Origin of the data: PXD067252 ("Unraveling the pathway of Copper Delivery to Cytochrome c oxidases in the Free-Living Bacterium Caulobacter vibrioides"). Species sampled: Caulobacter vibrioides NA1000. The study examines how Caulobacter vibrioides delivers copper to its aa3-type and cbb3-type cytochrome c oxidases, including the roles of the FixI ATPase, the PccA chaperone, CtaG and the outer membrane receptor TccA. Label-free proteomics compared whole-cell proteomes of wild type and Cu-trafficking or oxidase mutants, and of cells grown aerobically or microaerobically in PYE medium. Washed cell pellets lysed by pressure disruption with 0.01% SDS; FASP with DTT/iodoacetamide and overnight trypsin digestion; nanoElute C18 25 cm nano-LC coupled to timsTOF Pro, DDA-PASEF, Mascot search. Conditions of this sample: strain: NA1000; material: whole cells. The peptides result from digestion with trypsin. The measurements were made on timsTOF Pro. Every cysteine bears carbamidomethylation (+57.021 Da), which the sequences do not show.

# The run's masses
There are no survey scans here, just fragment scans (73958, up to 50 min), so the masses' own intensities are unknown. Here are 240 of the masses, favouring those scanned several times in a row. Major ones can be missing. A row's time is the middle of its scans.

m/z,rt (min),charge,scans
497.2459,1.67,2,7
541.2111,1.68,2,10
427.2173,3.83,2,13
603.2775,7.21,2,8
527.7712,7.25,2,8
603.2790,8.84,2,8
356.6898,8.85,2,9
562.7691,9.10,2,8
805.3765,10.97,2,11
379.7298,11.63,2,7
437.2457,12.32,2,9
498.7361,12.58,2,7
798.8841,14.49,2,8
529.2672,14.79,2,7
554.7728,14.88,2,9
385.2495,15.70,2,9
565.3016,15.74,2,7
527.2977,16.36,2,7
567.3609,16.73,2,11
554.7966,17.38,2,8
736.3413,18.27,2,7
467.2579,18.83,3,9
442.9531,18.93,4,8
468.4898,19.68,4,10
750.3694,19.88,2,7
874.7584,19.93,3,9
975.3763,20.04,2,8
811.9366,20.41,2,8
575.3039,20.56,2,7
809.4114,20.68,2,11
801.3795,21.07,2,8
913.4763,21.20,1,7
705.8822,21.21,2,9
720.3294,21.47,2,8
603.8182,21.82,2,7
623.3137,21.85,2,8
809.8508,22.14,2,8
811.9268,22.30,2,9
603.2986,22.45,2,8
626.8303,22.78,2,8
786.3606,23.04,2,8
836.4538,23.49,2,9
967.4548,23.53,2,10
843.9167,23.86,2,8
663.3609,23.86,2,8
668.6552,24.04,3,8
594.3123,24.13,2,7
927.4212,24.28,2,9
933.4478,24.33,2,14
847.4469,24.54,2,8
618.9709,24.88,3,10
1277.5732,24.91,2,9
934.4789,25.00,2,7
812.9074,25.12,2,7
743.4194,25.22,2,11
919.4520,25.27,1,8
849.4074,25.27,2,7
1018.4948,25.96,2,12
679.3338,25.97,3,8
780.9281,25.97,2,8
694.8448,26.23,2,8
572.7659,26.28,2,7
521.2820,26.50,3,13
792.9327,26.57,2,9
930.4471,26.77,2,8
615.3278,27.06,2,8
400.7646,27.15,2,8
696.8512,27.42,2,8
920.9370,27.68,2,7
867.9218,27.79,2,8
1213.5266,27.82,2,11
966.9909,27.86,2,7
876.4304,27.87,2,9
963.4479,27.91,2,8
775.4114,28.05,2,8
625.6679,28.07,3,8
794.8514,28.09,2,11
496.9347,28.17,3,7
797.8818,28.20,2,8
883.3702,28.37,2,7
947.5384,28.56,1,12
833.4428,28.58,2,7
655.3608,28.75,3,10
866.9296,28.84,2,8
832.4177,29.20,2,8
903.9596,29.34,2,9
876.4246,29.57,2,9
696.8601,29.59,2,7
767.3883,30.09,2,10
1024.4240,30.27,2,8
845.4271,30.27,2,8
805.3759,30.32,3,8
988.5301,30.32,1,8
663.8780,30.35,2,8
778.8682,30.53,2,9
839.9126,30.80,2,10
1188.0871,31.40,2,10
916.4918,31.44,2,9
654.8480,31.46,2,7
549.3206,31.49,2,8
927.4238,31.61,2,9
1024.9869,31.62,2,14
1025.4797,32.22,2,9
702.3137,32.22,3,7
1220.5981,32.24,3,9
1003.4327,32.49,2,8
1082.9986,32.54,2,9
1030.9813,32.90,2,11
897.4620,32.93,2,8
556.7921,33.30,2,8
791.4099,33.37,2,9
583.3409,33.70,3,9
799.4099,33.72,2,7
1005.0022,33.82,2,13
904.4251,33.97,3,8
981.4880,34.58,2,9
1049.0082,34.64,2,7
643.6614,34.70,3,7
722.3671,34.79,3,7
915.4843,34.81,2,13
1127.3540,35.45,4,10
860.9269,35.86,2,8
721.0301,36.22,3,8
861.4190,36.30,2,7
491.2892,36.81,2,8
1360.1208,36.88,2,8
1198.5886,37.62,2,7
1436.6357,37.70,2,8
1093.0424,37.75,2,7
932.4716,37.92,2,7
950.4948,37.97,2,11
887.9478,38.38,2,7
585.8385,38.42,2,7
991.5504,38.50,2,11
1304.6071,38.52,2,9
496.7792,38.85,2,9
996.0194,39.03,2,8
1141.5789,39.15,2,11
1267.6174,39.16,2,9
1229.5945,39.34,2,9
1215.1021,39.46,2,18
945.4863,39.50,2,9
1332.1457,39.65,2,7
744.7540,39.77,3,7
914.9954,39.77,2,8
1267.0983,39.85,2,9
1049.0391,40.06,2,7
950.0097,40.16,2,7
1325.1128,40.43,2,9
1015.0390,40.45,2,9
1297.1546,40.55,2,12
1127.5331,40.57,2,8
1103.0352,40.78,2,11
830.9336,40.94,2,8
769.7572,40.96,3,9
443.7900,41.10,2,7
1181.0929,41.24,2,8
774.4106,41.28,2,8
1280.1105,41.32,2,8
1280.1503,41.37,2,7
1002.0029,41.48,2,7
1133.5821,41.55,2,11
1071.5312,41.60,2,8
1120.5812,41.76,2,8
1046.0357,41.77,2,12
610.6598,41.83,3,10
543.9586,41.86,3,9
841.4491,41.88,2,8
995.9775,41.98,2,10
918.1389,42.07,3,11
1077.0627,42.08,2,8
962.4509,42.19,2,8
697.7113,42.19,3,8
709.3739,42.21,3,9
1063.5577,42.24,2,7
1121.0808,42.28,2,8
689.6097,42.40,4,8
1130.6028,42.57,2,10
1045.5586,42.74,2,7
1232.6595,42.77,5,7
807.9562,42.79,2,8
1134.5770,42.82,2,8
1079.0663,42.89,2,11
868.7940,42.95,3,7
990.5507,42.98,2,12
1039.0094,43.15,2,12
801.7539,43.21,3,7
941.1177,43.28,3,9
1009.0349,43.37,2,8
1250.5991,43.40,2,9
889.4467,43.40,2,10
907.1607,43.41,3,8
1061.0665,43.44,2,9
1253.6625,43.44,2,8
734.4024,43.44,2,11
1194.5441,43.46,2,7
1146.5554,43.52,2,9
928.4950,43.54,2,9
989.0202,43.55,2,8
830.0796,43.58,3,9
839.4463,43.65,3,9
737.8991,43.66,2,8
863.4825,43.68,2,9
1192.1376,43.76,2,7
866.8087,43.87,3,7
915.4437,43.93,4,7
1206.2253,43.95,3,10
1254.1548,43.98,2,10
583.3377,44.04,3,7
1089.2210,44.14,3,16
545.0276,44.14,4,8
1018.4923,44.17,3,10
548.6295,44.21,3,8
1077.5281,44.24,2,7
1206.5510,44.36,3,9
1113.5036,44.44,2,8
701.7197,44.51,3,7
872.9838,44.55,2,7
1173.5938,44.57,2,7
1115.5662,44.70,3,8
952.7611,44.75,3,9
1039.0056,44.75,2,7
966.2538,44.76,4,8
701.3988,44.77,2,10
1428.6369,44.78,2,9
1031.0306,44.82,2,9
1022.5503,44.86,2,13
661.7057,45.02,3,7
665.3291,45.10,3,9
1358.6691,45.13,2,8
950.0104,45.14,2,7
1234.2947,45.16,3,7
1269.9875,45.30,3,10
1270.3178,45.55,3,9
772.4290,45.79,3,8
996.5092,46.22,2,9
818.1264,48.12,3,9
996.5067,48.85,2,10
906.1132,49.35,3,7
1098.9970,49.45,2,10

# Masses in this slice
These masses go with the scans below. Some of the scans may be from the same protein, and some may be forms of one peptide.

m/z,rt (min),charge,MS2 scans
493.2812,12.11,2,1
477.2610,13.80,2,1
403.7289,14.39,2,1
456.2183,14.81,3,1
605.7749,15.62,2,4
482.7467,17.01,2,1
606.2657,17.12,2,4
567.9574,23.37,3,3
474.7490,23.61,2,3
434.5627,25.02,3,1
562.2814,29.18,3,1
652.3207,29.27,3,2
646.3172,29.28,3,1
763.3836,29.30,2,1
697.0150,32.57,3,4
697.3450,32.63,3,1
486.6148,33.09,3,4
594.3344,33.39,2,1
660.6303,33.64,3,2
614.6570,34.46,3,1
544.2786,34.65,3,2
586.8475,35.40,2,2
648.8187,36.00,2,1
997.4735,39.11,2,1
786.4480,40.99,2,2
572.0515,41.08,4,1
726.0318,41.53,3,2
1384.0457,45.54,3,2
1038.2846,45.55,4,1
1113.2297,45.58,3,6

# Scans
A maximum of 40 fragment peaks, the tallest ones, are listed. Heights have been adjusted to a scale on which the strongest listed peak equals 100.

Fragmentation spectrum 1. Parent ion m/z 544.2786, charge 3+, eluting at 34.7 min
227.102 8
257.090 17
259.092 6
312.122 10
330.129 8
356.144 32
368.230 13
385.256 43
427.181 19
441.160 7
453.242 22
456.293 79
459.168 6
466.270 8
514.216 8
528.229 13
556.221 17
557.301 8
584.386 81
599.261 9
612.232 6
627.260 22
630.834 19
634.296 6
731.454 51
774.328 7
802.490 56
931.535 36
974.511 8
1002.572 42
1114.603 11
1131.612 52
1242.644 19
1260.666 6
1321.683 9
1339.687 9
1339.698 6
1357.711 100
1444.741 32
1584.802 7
Assignment: WSPEEAEAFKAPIR
Probability correct: 0.99
Explained peaks: 1357.71 [y12], 584.39 [y5], 456.29 [y4], 802.49 [y7], 1131.61 [y10], 731.45 [y6], 385.26 [y3], 1002.57 [y9], 931.54 [y8], 356.14 [int(PEE)], 1444.74 [y13], 453.24 [y12^3], 627.26 [int(PEEAEA)], 630.83 [y11^2], 1242.64 [y11-H2O], 427.18 [int(PEEA)], 556.22 [int(PEEAE)], 368.23 [y3-NH3], 466.27 [y8^2], 227.10 [int(PE)], 330.13 [int(EEA)], 557.30 [y10-H2O^2], 459.17 [int(EEAE)], 1339.70 [y12-H2O], 1260.67 [y11], 259.09 [int(EE)]

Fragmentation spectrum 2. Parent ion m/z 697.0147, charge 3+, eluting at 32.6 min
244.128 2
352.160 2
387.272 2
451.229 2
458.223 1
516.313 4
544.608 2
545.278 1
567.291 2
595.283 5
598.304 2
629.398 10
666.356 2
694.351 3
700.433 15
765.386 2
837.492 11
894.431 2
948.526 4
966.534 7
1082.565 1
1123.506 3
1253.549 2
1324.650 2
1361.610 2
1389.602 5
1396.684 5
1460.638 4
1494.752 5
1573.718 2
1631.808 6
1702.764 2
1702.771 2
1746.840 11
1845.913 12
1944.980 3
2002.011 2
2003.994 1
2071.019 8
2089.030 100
Assignment: SGVVDHVAENDEHALEIVR
Probability correct: 0.99
Explained peaks: 2089.03 [prec], 700.43 [y6], 1845.91 [y16], 1746.84 [y15], 837.49 [y7], 629.40 [y5], 966.53 [y8], 1631.81 [y14], 595.28 [b6], 1494.75 [y13], 1389.60 [b13], 516.31 [y4], 1460.64 [b14], 948.53 [y8-H2O], 694.35 [b7], 1123.51 [b11], 1944.98 [y17], 387.27 [y3], 894.43 [b9], 567.29 [a6], 451.23 [int(VVDH)], 1324.65 [y11], 244.13 [b3], 1702.76 [b16], 1361.61 [a13], 352.16 [int(VDH)], 765.39 [b8], 1573.72 [b15], 666.36 [a7], 598.30 [y10^2], 2002.01 [y18], 458.22 [b5]

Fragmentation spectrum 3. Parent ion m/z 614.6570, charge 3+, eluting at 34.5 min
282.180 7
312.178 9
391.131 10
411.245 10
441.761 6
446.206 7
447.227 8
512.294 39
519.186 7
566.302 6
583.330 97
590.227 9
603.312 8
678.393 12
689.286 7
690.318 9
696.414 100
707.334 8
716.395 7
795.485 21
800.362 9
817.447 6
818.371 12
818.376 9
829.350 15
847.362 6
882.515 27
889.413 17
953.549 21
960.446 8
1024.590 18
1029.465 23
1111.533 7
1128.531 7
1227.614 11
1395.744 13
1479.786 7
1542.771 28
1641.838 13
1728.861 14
Assignment: ISVM(+15.99)GGEQAASVLATVHR
Probability correct: 0.99
Explained peaks: 696.41 [y6], 583.33 [y5], 512.29 [y4], 1542.77 [y15], 882.52 [y8], 1029.47 [b11-H2O], 795.49 [y7], 953.55 [y9], 1024.59 [y10], 889.41 [b9], 1728.86 [y17], 1395.74 [y14], 1641.84 [y16], 818.37 [b8], 391.13 [int(M(+15.99)GGE)], 411.25 [y3], 800.36 [b8-H2O], 690.32 [b7], 312.18 [y2], 960.45 [b10], 447.23 [b4], 282.18 [b3-H2O], 1128.53 [b12-H2O], 566.30 [y5-NH3], 441.76 [y8^2]

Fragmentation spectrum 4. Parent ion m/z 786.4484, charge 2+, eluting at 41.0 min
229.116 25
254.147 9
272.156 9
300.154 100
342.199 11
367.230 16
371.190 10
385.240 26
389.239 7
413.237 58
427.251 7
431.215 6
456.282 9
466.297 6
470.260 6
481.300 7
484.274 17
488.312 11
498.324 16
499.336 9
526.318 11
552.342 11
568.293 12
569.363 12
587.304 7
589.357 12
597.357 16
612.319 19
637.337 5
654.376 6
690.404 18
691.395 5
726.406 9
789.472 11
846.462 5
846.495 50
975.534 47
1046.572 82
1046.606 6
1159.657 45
Assignment: LDALLAEGVTTVEIK
Probability correct: 0.99
Explained peaks: 300.15 [b3], 1046.57 [y10], 413.24 [b4], 846.50 [y8], 975.53 [y9], 1159.66 [y11], 229.12 [b2], 690.40 [y6], 597.36 [b6], 569.36 [a6], 589.36 [y5], 789.47 [y7], 488.31 [y4], 526.32 [b5], 371.19 [int(LAEG)], 726.41 [b7], 272.16 [a3], 389.24 [y3], 431.22 [int(TTVE)]

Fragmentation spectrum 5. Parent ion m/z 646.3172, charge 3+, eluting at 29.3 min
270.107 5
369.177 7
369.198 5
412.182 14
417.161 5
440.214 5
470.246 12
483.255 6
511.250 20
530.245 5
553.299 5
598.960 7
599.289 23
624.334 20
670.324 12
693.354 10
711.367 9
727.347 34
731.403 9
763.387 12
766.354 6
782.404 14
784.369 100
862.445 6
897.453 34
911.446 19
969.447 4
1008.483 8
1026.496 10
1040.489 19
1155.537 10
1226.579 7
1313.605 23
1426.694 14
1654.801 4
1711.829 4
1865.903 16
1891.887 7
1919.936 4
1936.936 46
Assignment: AAT(-18.01)GEVISAEELGGAETHGR
Probability correct: 0.75
Other possibilities: AATGE(-18.01)VISAEELGGAETHGR (0.10); other (0.15)
The peaks do not settle the modification site.
Explained peaks (best match): 784.37 [y8], 1936.94 [prec], 727.35 [y7], 897.45 [y9], 599.29 [y5], 1313.61 [y13], 624.33 [b7], 511.25 [b6], 1040.49 [b11], 911.45 [b10], 1865.90 [y19], 1426.69 [y14], 782.40 [b9], 412.18 [b5], 470.25 [y4], 670.32 [y6], 763.39 [y15^2], 1155.54 [y11], 1026.50 [y10], 693.35 [b8-H2O], 711.37 [b8], 1008.48 [y10-H2O], 598.96 [y18^3], 1226.58 [y12], 369.18 [int(T(-18.01)GEV)], 483.26 [a6], 766.35 [y8-H2O], 270.11 [int(T(-18.01)GE)], 369.20 [y3], 417.16 [int(SAEE)], 1654.80 [y16], 1711.83 [y17]

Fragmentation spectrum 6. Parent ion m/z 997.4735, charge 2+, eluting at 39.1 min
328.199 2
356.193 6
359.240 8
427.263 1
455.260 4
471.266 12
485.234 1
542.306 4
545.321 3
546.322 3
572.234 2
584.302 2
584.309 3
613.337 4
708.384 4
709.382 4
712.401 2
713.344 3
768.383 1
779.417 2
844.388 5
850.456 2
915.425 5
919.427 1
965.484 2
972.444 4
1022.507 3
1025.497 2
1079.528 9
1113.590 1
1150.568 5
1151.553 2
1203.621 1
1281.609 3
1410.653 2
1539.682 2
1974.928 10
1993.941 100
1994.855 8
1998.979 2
Assignment: VGAQVEEMAGGDAAYWAIR
Probability correct: 0.99
Explained peaks: 1993.94 [prec], 1079.53 [y10], 359.24 [y3], 356.19 [b4], 915.43 [b9], 844.39 [b8], 1150.57 [y11], 972.44 [b10], 455.26 [b5], 708.38 [y5], 1022.51 [y9], 1281.61 [y12], 713.34 [b7], 545.32 [y4], 779.42 [y6], 584.30 [b6], 1539.68 [y14], 965.48 [y8], 328.20 [a4], 850.46 [y7], 1410.65 [y13], 919.43 [y17^2], 427.26 [a5]

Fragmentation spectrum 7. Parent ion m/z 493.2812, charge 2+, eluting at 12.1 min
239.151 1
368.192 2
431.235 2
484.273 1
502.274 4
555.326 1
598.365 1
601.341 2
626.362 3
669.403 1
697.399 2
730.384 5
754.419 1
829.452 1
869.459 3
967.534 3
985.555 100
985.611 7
Assignment: VREVAAAGGR
Probability correct: 0.99
Explained peaks: 985.56 [prec], 730.38 [y8], 502.27 [y6], 869.46 [y9-NH3], 626.36 [b6], 601.34 [y7], 697.40 [b7], 368.19 [b3-NH3], 431.24 [y5], 484.27 [prec-H2O^2], 239.15 [b2-NH3], 555.33 [b5], 598.37 [a6], 754.42 [b8], 669.40 [a7]

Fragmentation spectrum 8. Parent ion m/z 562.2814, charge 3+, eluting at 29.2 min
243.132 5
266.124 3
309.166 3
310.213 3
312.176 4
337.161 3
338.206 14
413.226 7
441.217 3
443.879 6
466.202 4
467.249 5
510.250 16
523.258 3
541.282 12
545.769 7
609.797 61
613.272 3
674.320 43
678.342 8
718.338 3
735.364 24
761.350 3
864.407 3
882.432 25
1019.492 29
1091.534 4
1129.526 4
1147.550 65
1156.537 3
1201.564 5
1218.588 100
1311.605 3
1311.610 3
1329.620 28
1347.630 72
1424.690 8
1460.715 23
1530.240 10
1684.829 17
Assignment: (-17.03)-QLLEAGAHFGHQTHR
Probability correct: 0.99
Explained peaks: 1218.59 [y11], 1347.63 [y12], 1147.55 [y10], 609.80 [y11^2], 674.32 [y12^2], 1019.49 [y8], 1329.62 [y12-H2O], 882.43 [y7], 735.36 [y6], 1460.72 [y13], 1684.83 [prec], 510.25 [y8^2], 338.21 [b3], 541.28 [y4], 678.34 [y5], 545.77 [y9^2], 413.23 [y3], 243.13 [int(LE)], 467.25 [b4], 1201.56 [y11-NH3], 312.18 [y2], 310.21 [a3], 266.12 [int(HQ)], 337.16 [int(AGAH)], 718.34 [y6-NH3]

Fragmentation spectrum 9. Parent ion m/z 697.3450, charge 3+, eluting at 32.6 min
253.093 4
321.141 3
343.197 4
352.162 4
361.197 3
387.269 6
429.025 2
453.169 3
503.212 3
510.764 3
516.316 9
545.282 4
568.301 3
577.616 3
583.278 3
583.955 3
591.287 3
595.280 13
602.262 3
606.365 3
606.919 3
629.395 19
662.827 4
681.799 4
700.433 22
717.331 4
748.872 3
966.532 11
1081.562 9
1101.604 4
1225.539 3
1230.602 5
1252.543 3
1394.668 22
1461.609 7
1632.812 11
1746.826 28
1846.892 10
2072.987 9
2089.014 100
Assignment: SGVVDHVAENDEHALEIVR selected as M+1
Probability correct: 0.85
Other possibilities: other (0.15)
Explained peaks: 2089.01 [prec], 1746.83 [y15], 700.43 [y6], 629.40 [y5], 595.28 [b6], 966.53 [y8], 1081.56 [y9], 516.32 [y4], 387.27 [y3], 343.20 [b4], 662.83 [y11^2], 352.16 [int(VDH)], 1252.54 [b12], 453.17 [int(DEHA)]

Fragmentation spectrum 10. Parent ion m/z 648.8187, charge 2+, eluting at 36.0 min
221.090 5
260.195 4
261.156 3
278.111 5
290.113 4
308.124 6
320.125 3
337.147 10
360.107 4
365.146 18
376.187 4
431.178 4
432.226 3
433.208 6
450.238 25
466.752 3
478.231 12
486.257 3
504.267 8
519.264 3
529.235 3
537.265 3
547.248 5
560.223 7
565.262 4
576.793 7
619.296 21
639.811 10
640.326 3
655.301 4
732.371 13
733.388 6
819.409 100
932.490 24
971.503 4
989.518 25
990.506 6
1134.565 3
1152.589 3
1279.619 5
Assignment: SGYGLSLDDELK
Probability correct: 0.99
Explained peaks: 819.41 [y7], 450.24 [a5], 989.52 [y9], 932.49 [y8], 619.30 [y5], 365.15 [b4], 732.37 [y6], 478.23 [b5], 639.81 [prec-H2O^2], 504.27 [y4], 576.79 [y10^2], 308.12 [b3], 278.11 [int(GYG)], 547.25 [b6-H2O], 221.09 [int(GY)], 260.20 [y2], 290.11 [b3-H2O], 971.50 [y9-H2O], 431.18 [int(SLDD)], 360.11 [int(DDE)], 565.26 [b6], 537.27 [a6], 1134.57 [y10-H2O], 1152.59 [y10], 486.26 [y4-H2O], 466.75 [y8^2]

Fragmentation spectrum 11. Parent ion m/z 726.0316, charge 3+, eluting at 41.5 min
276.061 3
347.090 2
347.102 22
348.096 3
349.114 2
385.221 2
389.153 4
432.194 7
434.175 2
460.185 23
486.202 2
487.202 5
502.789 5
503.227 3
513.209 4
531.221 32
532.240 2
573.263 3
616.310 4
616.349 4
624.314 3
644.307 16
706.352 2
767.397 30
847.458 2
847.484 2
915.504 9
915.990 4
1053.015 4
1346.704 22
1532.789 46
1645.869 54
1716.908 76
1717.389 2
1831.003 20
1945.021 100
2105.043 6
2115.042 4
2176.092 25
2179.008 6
Assignment: ACDLAIWDVERPAELVYR
Probability correct: 0.99
Explained peaks: 1945.02 [y16], 1716.91 [y14], 1645.87 [y13], 1532.79 [y12], 531.22 [b5], 2176.09 [prec], 460.19 [b4], 347.10 [b3], 1346.70 [y11], 644.31 [b6], 915.50 [y15^2], 432.19 [a4], 2105.04 [y17], 616.35 [y10^2], 513.21 [b5-H2O], 616.31 [a6], 1053.02 [y17^2], 503.23 [a5], 847.46 [y7], 385.22 [int(VER)]

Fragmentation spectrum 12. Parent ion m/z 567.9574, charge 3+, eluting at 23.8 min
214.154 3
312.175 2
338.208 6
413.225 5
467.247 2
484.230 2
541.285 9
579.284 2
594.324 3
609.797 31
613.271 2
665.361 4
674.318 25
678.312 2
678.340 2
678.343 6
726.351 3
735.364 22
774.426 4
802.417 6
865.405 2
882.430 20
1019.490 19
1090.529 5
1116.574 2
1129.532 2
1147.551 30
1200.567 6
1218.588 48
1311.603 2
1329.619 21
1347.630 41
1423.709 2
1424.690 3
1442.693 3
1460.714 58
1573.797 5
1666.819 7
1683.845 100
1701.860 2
Against scan 8, the neutral mass is about 17.03 Da heavier. Recurring here: that scan's y7, y8, y10, y11, y11^2, y12, y12^2 and y13.
Assignment: QLLEAGAHFGHQTHR
Probability correct: 0.99
Explained peaks: 1460.71 [y13], 1218.59 [y11], 1347.63 [y12], 609.80 [y11^2], 1147.55 [y10], 674.32 [y12^2], 735.36 [y6], 1329.62 [y12-H2O], 882.43 [y7], 1019.49 [y8], 541.29 [y4], 338.21 [b3-NH3], 802.42 [b8-H2O], 678.34 [y5], 1200.57 [y11-H2O], 1573.80 [y14], 1090.53 [y9], 413.23 [y3], 665.36 [b7-H2O], 1442.69 [y13-H2O], 214.15 [a2], 594.32 [b6-H2O], 865.41 [y7-NH3], 312.18 [y2], 467.25 [b4-NH3], 1129.53 [y10-H2O], 1701.86 [prec]

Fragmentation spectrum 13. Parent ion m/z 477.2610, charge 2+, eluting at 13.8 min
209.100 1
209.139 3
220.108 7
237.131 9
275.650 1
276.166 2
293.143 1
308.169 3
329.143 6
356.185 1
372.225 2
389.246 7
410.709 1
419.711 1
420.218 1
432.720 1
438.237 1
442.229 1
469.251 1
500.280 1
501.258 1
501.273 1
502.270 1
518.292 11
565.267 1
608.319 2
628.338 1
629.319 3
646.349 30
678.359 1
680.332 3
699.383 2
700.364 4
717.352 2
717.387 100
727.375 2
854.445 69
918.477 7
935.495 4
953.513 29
Assignment: VHAQELTR
Probability correct: 0.99
Explained peaks: 717.39 [y6], 854.45 [y7], 646.35 [y5], 953.51 [prec], 518.29 [y4], 237.13 [b2], 389.25 [y3], 329.14 [int(AQE)], 700.36 [y6-NH3], 308.17 [b3], 629.32 [y5-NH3], 209.14 [a2], 372.23 [y3-NH3], 699.38 [y6-H2O], 276.17 [y2], 500.28 [y4-H2O], 628.34 [y5-H2O], 565.27 [b5], 501.27 [y4-NH3], 678.36 [b6], 442.23 [int(AQEL)]

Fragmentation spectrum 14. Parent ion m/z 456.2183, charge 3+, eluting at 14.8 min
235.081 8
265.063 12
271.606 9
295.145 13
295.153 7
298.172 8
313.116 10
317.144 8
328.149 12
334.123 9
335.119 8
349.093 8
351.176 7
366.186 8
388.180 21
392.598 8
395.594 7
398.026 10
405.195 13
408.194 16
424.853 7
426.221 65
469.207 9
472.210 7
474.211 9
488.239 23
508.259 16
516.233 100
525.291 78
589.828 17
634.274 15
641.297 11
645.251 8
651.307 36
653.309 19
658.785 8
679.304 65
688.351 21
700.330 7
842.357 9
Assignment: RCAQYYVNHR
Probability correct: 0.99
Explained peaks: 516.23 [b4], 525.29 [y4], 426.22 [y3], 679.30 [b5], 651.31 [a5], 488.24 [a4], 688.35 [y5], 388.18 [b3], 508.26 [y4-NH3], 842.36 [b6], 317.14 [b2], 295.15 [y2-NH3], 351.18 [int(VNH)]

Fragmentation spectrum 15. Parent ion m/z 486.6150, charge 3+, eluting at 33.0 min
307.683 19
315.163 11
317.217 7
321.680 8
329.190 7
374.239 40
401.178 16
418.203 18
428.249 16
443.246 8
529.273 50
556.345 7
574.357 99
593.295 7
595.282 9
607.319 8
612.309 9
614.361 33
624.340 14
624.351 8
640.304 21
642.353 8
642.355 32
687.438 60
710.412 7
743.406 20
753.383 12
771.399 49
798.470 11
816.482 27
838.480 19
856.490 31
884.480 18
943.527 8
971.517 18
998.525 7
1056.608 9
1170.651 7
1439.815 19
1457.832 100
Assignment: ERDKLELSLGGIK
Probability correct: 0.99
Explained peaks: 1457.83 [prec], 574.36 [y6], 687.44 [y7], 529.27 [b4], 771.40 [b6], 374.24 [y4], 614.36 [a5], 642.36 [b5], 856.49 [a7], 816.48 [y8], 743.41 [a6], 971.52 [b8], 884.48 [b7], 401.18 [b3], 753.38 [b6-H2O], 798.47 [y8-H2O], 443.25 [int(LELS)], 321.68 [b5^2], 624.35 [b5-H2O], 317.22 [y3], 556.35 [y6-H2O]

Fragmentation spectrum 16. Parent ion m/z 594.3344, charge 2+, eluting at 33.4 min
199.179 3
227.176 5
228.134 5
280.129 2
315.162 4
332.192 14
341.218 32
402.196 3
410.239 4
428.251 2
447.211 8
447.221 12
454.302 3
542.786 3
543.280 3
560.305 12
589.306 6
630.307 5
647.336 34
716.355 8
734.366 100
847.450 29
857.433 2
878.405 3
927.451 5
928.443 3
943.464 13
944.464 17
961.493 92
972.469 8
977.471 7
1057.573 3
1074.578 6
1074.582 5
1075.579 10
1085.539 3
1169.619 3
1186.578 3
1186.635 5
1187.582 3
Assignment: not identified

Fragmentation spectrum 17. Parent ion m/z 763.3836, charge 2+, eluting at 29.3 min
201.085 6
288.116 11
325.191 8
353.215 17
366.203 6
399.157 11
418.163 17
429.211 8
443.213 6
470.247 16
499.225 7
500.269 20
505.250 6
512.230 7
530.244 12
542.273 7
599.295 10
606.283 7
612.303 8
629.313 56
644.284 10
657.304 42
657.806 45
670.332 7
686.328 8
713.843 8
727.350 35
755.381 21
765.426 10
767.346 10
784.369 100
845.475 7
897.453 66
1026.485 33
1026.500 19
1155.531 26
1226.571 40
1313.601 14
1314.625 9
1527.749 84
Assignment: VISAEELGGAETHGR
Probability correct: 0.99
Explained peaks: 784.37 [y8], 897.45 [y9], 629.31 [b6], 657.81 [y13^2+i], 657.30 [y13^2], 1226.57 [y12], 727.35 [y7], 1155.53 [y11], 500.27 [b5], 1026.50 [y10], 353.22 [b4-H2O], 470.25 [y4], 1313.60 [y13], 599.30 [y5], 767.35 [y8-NH3], 713.84 [y14^2], 670.33 [y6], 201.09 [int(AE)], 443.21 [int(AEEL)]

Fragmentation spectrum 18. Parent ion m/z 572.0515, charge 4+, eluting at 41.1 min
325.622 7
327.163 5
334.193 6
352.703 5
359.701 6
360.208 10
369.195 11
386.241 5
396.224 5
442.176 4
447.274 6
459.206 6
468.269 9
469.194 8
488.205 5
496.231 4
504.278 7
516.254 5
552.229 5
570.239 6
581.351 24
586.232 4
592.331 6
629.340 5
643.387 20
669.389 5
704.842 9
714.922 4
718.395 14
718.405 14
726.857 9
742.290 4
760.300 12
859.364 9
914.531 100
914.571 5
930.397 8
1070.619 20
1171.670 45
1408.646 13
Assignment: EDEITDGVAALTGVPVHIVHGR
Probability correct: 0.90
Explained peaks: 914.53 [y8], 1171.67 [y11], 581.35 [y5], 1070.62 [y10], 718.41 [y6], 760.30 [b7], 369.20 [y3], 468.27 [y4], 859.36 [b8], 469.19 [b4-H2O], 930.40 [b9], 447.27 [int(PVHI)], 459.21 [int(DEIT)], 570.24 [b5-H2O], 669.39 [y13-H2O^2], 742.29 [b7-H2O]

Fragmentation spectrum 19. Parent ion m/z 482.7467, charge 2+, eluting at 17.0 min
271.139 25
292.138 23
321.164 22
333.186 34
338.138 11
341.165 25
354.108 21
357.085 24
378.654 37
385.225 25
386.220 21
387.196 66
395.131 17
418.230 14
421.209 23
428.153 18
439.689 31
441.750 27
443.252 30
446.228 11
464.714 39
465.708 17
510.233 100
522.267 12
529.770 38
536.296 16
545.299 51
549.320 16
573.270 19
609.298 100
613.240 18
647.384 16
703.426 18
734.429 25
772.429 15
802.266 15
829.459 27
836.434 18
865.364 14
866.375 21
Assignment: AGGGIVSTM(+15.99)R
Probability correct: 0.90
Explained peaks: 609.30 [y5], 510.23 [y4], 836.43 [y8], 772.43 [y8-CH4SO]

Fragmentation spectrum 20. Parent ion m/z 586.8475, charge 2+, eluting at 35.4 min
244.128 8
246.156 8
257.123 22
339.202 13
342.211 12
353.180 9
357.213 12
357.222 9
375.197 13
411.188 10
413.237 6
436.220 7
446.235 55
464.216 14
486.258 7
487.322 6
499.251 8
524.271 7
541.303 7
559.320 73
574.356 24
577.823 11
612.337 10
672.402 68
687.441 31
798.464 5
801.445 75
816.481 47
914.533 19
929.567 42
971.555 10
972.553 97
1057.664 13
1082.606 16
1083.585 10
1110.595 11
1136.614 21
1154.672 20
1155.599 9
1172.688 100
Compared with scan 15, this peptide measures about 285.14 Da lighter. The peaks in common include that scan's y6, y7 and y8. Shifted by that mass: that scan's b4 to 244.13 (b2 here), b5 to 357.21 (b3 here), b6 to 486.26 (b4 here).
Assignment: DKLELSLGGIK
Probability correct: 0.99
Explained peaks: 1172.69 [prec], 816.48 [y8], 929.57 [y9], 687.44 [y7], 574.36 [y6], 339.20 [b3-H2O], 1057.66 [y10], 357.21 [b3], 244.13 [b2], 486.26 [b4], 487.32 [y5], 798.46 [y8-H2O]

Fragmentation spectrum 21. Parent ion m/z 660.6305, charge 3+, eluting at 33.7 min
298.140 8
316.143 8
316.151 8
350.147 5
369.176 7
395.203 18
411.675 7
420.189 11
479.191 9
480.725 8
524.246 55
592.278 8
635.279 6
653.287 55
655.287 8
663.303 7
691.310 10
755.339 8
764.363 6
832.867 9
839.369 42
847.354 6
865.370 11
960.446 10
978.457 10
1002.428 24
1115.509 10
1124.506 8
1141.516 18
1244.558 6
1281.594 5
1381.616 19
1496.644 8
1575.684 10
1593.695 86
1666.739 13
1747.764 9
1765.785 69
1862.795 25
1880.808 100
Assignment: VDTAPDHELYWEEYGR
Probability correct: 0.99
Explained peaks: 1880.81 [y15], 1593.70 [y12], 1765.79 [y14], 524.25 [y4], 653.29 [y5], 839.37 [y6], 1862.80 [y15-H2O], 1002.43 [y7], 1381.62 [y10], 395.20 [y3], 1141.52 [b10], 865.37 [b8], 420.19 [y6^2], 691.31 [y10^2], 978.46 [b9], 1115.51 [y8], 1575.68 [y12-H2O], 960.45 [b9-H2O], 479.19 [int(YWE)], 832.87 [y13^2], 1747.76 [y14-H2O], 1496.64 [y11], 316.15 [b3], 592.28 [int(ELYW)], 298.14 [b3-H2O], 755.34 [int(PDHELY)], 480.73 [b9-H2O^2], 369.18 [b4-H2O], 411.68 [y6-NH3^2], 1244.56 [y9], 847.35 [b8-H2O], 635.28 [y5-H2O], 350.15 [int(YW)]

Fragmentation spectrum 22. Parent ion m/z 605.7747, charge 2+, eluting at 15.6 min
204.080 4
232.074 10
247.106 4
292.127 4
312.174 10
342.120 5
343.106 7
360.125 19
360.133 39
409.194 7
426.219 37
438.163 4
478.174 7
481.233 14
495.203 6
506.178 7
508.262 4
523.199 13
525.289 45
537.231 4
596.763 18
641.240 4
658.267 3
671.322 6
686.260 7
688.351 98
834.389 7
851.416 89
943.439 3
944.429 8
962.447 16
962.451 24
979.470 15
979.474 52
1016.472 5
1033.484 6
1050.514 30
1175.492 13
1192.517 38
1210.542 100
Relative to scan 14, the neutral mass is about 156.10 Da lighter. Recurring here: scan 14's y3, y4 and y5. Shifted by that mass: scan 14's b4 to 360.13 (b3 here), b5 to 523.20 (b4 here), b6 to 686.26 (b5 here).
Assignment: CAQYYVNHR
Probability correct: 0.99
Explained peaks: 1210.54 [prec], 688.35 [y5], 851.42 [y6], 979.47 [y7], 525.29 [y4], 360.13 [b3], 426.22 [y3], 1050.51 [y8], 596.76 [prec-H2O^2], 962.45 [y7-NH3], 523.20 [b4], 312.17 [y2], 232.07 [b2], 343.11 [b3-NH3], 834.39 [y6-NH3], 409.19 [y3-NH3], 686.26 [b5], 495.20 [a4], 1033.48 [y8-NH3], 671.32 [y5-NH3], 342.12 [b3-H2O], 508.26 [y4-NH3], 204.08 [a2], 292.13 [int(QY)], 658.27 [a5]

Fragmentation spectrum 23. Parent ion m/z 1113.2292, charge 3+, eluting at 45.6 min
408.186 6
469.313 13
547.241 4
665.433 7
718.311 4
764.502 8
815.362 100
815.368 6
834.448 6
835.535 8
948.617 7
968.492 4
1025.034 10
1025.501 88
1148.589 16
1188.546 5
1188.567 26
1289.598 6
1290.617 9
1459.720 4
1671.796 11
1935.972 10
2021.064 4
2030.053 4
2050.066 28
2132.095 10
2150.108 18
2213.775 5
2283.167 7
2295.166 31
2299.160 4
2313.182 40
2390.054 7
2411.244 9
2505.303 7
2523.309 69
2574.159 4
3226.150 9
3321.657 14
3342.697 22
Assignment: KLNIPVVAILDTNCDPDGITYPIPGNDDAAR
Probability correct: 0.90
Explained peaks: 815.36 [y8], 1025.50 [y10], 2523.31 [b23], 2313.18 [b21], 2295.17 [b21-H2O], 1188.57 [y11], 2150.11 [b20], 1148.59 [b21-NH3^2], 469.31 [b4], 1671.80 [y16], 2132.10 [b20-H2O], 1935.97 [b18], 1025.03 [b19^2], 835.54 [b8], 764.50 [b7], 2390.05 [y22], 665.43 [b6], 948.62 [b9], 2505.30 [b23-H2O], 408.19 [y8^2], 1289.60 [y12], 2574.16 [y24], 1459.72 [y14], 718.31 [y7], 547.24 [y5], 968.49 [b18^2]

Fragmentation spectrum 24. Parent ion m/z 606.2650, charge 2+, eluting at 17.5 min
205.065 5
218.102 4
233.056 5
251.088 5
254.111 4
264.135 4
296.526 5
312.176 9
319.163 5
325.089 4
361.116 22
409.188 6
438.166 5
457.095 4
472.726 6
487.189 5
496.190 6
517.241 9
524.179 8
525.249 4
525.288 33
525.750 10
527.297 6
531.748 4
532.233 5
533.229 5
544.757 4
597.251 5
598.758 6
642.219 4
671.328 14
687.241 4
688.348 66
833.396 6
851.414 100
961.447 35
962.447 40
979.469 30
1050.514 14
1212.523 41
Assignment: none found

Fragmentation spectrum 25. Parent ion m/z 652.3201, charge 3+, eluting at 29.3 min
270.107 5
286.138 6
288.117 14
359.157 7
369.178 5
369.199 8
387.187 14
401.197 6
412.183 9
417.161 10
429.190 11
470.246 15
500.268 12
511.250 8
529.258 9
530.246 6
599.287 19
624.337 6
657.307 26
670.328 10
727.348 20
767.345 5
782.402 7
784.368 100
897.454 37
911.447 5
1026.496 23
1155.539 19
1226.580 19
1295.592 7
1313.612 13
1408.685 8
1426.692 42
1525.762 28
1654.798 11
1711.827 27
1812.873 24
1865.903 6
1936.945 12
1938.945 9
Compared with scan 17, this peptide measures about 429.19 Da heavier. Shared peaks include that scan's y7, y8, y9, y10, y11, y12, y13 and y13^2.
Assignment: AATGEVISAEELGGAETHGR
Probability correct: 0.99
Explained peaks: 784.37 [y8], 1426.69 [y14], 897.45 [y9], 1525.76 [y15], 1711.83 [y17], 657.31 [y13^2], 1812.87 [y18], 1026.50 [y10], 727.35 [y7], 1155.54 [y11], 599.29 [y5], 1226.58 [y12], 470.25 [y4], 387.19 [int(TGEV)], 288.12 [int(TGE)], 1313.61 [y13], 1654.80 [y16], 670.33 [y6], 417.16 [int(SAEE)], 412.18 [b5-H2O], 529.26 [b6], 511.25 [b6-H2O], 1408.69 [y14-H2O], 369.20 [y3], 782.40 [b9-H2O], 359.16 [int(ATGE)], 1295.59 [y13-H2O], 286.14 [int(GEV)], 624.34 [b7-H2O], 1865.90 [y19-H2O], 911.45 [b10-H2O], 767.35 [y8-NH3], 270.11 [int(TGE-H2O)]

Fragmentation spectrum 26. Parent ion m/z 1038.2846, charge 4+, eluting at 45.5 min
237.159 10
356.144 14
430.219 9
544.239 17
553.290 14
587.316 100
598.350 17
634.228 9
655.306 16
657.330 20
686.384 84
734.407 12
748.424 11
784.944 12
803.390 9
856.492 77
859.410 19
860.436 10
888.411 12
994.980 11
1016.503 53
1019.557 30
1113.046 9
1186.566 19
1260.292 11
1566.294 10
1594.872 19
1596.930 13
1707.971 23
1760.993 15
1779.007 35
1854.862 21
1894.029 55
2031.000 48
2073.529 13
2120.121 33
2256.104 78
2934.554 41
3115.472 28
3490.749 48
Assignment: SIVANLNTTKPDQLVLADPEPPAYDPEELYGIVPTDVR
Probability correct: 0.90
Explained peaks: 587.32 [y5], 686.38 [y6], 856.49 [y8], 1894.03 [b18], 2031.00 [y18], 1779.01 [b17], 2120.12 [b20], 1019.56 [y9], 1707.97 [b16], 1186.57 [y21^2], 1594.87 [b15], 598.35 [b6], 544.24 [int(PPAYD)], 655.31 [int(PEPPAY)], 1760.99 [b17-H2O], 356.14 [int(PEE)], 1566.29 [b29^2]

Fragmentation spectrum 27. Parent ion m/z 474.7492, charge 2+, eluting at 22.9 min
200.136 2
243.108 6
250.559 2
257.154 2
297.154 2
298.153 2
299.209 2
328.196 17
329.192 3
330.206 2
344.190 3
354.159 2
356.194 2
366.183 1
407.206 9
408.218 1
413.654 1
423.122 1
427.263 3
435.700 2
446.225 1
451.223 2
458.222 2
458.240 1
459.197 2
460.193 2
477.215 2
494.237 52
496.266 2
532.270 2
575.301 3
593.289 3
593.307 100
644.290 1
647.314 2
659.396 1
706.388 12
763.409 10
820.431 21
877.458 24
Relative to scan 19, the neutral mass is about 16.00 Da lighter. Shifted by that mass: that scan's y4 to 494.24, y5 to 593.31, y8 to 820.43.
Assignment: AGGGIVSTMR
Probability correct: 0.99
Explained peaks: 593.31 [y5], 494.24 [y4], 877.46 [y9], 820.43 [y8], 328.20 [a5], 706.39 [y6], 763.41 [y7], 407.21 [y3], 243.11 [b4], 575.30 [y5-H2O], 356.19 [b5], 297.15 [y5^2], 477.22 [y4-NH3]

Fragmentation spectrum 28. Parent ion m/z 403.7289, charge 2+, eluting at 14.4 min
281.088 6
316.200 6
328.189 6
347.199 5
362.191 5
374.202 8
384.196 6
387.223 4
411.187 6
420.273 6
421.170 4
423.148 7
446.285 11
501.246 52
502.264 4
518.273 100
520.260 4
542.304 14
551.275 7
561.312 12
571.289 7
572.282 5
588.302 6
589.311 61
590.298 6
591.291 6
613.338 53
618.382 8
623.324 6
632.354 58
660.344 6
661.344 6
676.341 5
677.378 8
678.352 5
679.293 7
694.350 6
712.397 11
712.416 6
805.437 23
Assignment: RVFDAAK
Probability correct: 0.60
Other possibilities: other (0.40)
Explained peaks: 518.27 [b4], 589.31 [b5], 632.35 [a6], 501.25 [b4-NH3], 561.31 [a5], 551.28 [y5], 571.29 [b5-H2O], 660.34 [b6], 572.28 [b5-NH3]

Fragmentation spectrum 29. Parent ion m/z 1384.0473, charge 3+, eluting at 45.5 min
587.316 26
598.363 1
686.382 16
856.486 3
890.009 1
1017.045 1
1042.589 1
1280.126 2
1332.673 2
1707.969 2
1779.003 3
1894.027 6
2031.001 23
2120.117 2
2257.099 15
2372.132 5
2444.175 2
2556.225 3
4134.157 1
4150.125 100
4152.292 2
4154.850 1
The same neutral mass as scan 26, in a different charge state and at about the same time. The peaks in common include scan 26's b16, b17, b18, b20, y5, y6, y8 and y18.
Assignment: SIVANLNTTKPDQLVLADPEPPAYDPEELYGIVPTDVR
Probability correct: 0.90
Explained peaks: 4150.13 [prec], 587.32 [y5], 2031.00 [y18], 686.38 [y6], 2257.10 [y20], 1894.03 [b18], 2372.13 [y21], 1779.00 [b17], 2556.23 [y23], 856.49 [y8], 2120.12 [b20], 1707.97 [b16], 890.01 [b17^2], 598.36 [b6], 1042.59 [b10]

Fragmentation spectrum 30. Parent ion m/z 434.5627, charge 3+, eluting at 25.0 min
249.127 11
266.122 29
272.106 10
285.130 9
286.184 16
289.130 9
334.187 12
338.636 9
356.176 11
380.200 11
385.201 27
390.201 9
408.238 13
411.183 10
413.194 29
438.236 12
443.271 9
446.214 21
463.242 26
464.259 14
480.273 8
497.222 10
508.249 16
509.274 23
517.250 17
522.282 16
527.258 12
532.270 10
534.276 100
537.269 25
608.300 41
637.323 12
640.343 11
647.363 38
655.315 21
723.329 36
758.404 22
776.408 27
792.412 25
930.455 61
Assignment: GAHFIELACKR
Probability correct: 0.99
Explained peaks: 534.28 [y4], 647.36 [y5], 413.19 [b4], 266.12 [b3], 776.41 [y6], 463.24 [y3], 758.40 [y6-H2O], 446.21 [y3-NH3], 655.32 [b6], 517.25 [y4-NH3], 286.18 [y2-NH3], 527.26 [int(HFIE)], 380.20 [y6-NH3^2], 390.20 [int(FIE)], 289.13 [int(CK)]

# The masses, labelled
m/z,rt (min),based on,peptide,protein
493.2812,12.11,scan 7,VREVAAAGGR,rpsB
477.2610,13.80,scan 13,VHAQELTR,AsnC-family transcriptional regulator (A0A0H3CFN2)
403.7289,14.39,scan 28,RVFDAAK (uncertain),"hutI, if the peptide is right"
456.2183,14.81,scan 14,RCAQYYVNHR,rpsB
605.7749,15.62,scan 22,CAQYYVNHR,rpsB
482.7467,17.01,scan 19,AGGGIVSTM(+15.99)R,hutI
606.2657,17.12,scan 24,not assigned,-
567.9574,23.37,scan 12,QLLEAGAHFGHQTHR,rpsB
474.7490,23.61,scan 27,AGGGIVSTMR,hutI
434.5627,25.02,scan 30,GAHFIELACKR,Methylcrotonyl-CoA carboxylase carboxyl transferase subunit (A0A0H3CBL1)
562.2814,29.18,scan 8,(-17.03)-QLLEAGAHFGHQTHR,rpsB
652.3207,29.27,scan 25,AATGEVISAEELGGAETHGR,Methylcrotonyl-CoA carboxylase carboxyl transferase subunit (A0A0H3CBL1)
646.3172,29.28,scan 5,AAT(-18.01)GEVISAEELGGAETHGR (site uncertain),Methylcrotonyl-CoA carboxylase carboxyl transferase subunit (A0A0H3CBL1)
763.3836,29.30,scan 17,VISAEELGGAETHGR,Methylcrotonyl-CoA carboxylase carboxyl transferase subunit (A0A0H3CBL1)
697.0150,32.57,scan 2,SGVVDHVAENDEHALEIVR,Methylcrotonyl-CoA carboxylase carboxyl transferase subunit (A0A0H3CBL1)
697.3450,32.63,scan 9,SGVVDHVAENDEHALEIVR selected as M+1,Methylcrotonyl-CoA carboxylase carboxyl transferase subunit (A0A0H3CBL1)
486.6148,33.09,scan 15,ERDKLELSLGGIK,rpsB
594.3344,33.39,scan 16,not assigned,-
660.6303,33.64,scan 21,VDTAPDHELYWEEYGR,Proline iminopeptidase (A0A0H3C8E6)
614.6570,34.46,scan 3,ISVM(+15.99)GGEQAASVLATVHR,Methylcrotonyl-CoA carboxylase carboxyl transferase subunit (A0A0H3CBL1)
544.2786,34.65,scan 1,WSPEEAEAFKAPIR,Methylcrotonyl-CoA carboxylase carboxyl transferase subunit (A0A0H3CBL1)
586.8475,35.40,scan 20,DKLELSLGGIK,rpsB
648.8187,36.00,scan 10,SGYGLSLDDELK,hutI
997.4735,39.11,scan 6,VGAQVEEMAGGDAAYWAIR,"Acetyltransferase, GNAT family (A0A0H3C8U3)"
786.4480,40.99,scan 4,LDALLAEGVTTVEIK,hutI
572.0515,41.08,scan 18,EDEITDGVAALTGVPVHIVHGR,Proline iminopeptidase (A0A0H3C8E6)
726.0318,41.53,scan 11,ACDLAIWDVERPAELVYR,hutI
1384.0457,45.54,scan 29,SIVANLNTTKPDQLVLADPEPPAYDPEELYGIVPTDVR,Methylcrotonyl-CoA carboxylase carboxyl transferase subunit (A0A0H3CBL1)
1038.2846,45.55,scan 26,SIVANLNTTKPDQLVLADPEPPAYDPEELYGIVPTDVR,Methylcrotonyl-CoA carboxylase carboxyl transferase subunit (A0A0H3CBL1)
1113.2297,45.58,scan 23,KLNIPVVAILDTNCDPDGITYPIPGNDDAAR,rpsB

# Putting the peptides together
- Scans 1, 2, 3, 5, 9, 17, 25, 26, 29 and 30: 7 peptides of Methylcrotonyl-CoA carboxylase carboxyl transferase subunit (CCNA_02252, A0A0H3CBL1). These scans cover residues 221-240, 242-298, 356-366, 442-459 and 464-477 of its 530 residues.
- Scans 4, 10, 11, 19 and 27: 4 peptides of Imidazolonepropionase (hutI, B8H2S2). These scans cover residues 98-107, 125-151 and 370-387 of its 401 residues. Scan 28 may belong here too.
- Scans 7, 8, 12, 14, 15, 20, 22 and 23: 7 peptides of Small ribosomal subunit protein uS2 (rpsB, B8GWS3). These scans cover residues 10-24, 59-68, 88-97, 141-153 and 179-209 of its 268 residues.
- Scans 18 and 21: 2 peptides of Proline iminopeptidase (CCNA_01567, A0A0H3C8E6). These scans cover residues 31-46 and 285-306 of its 361 residues.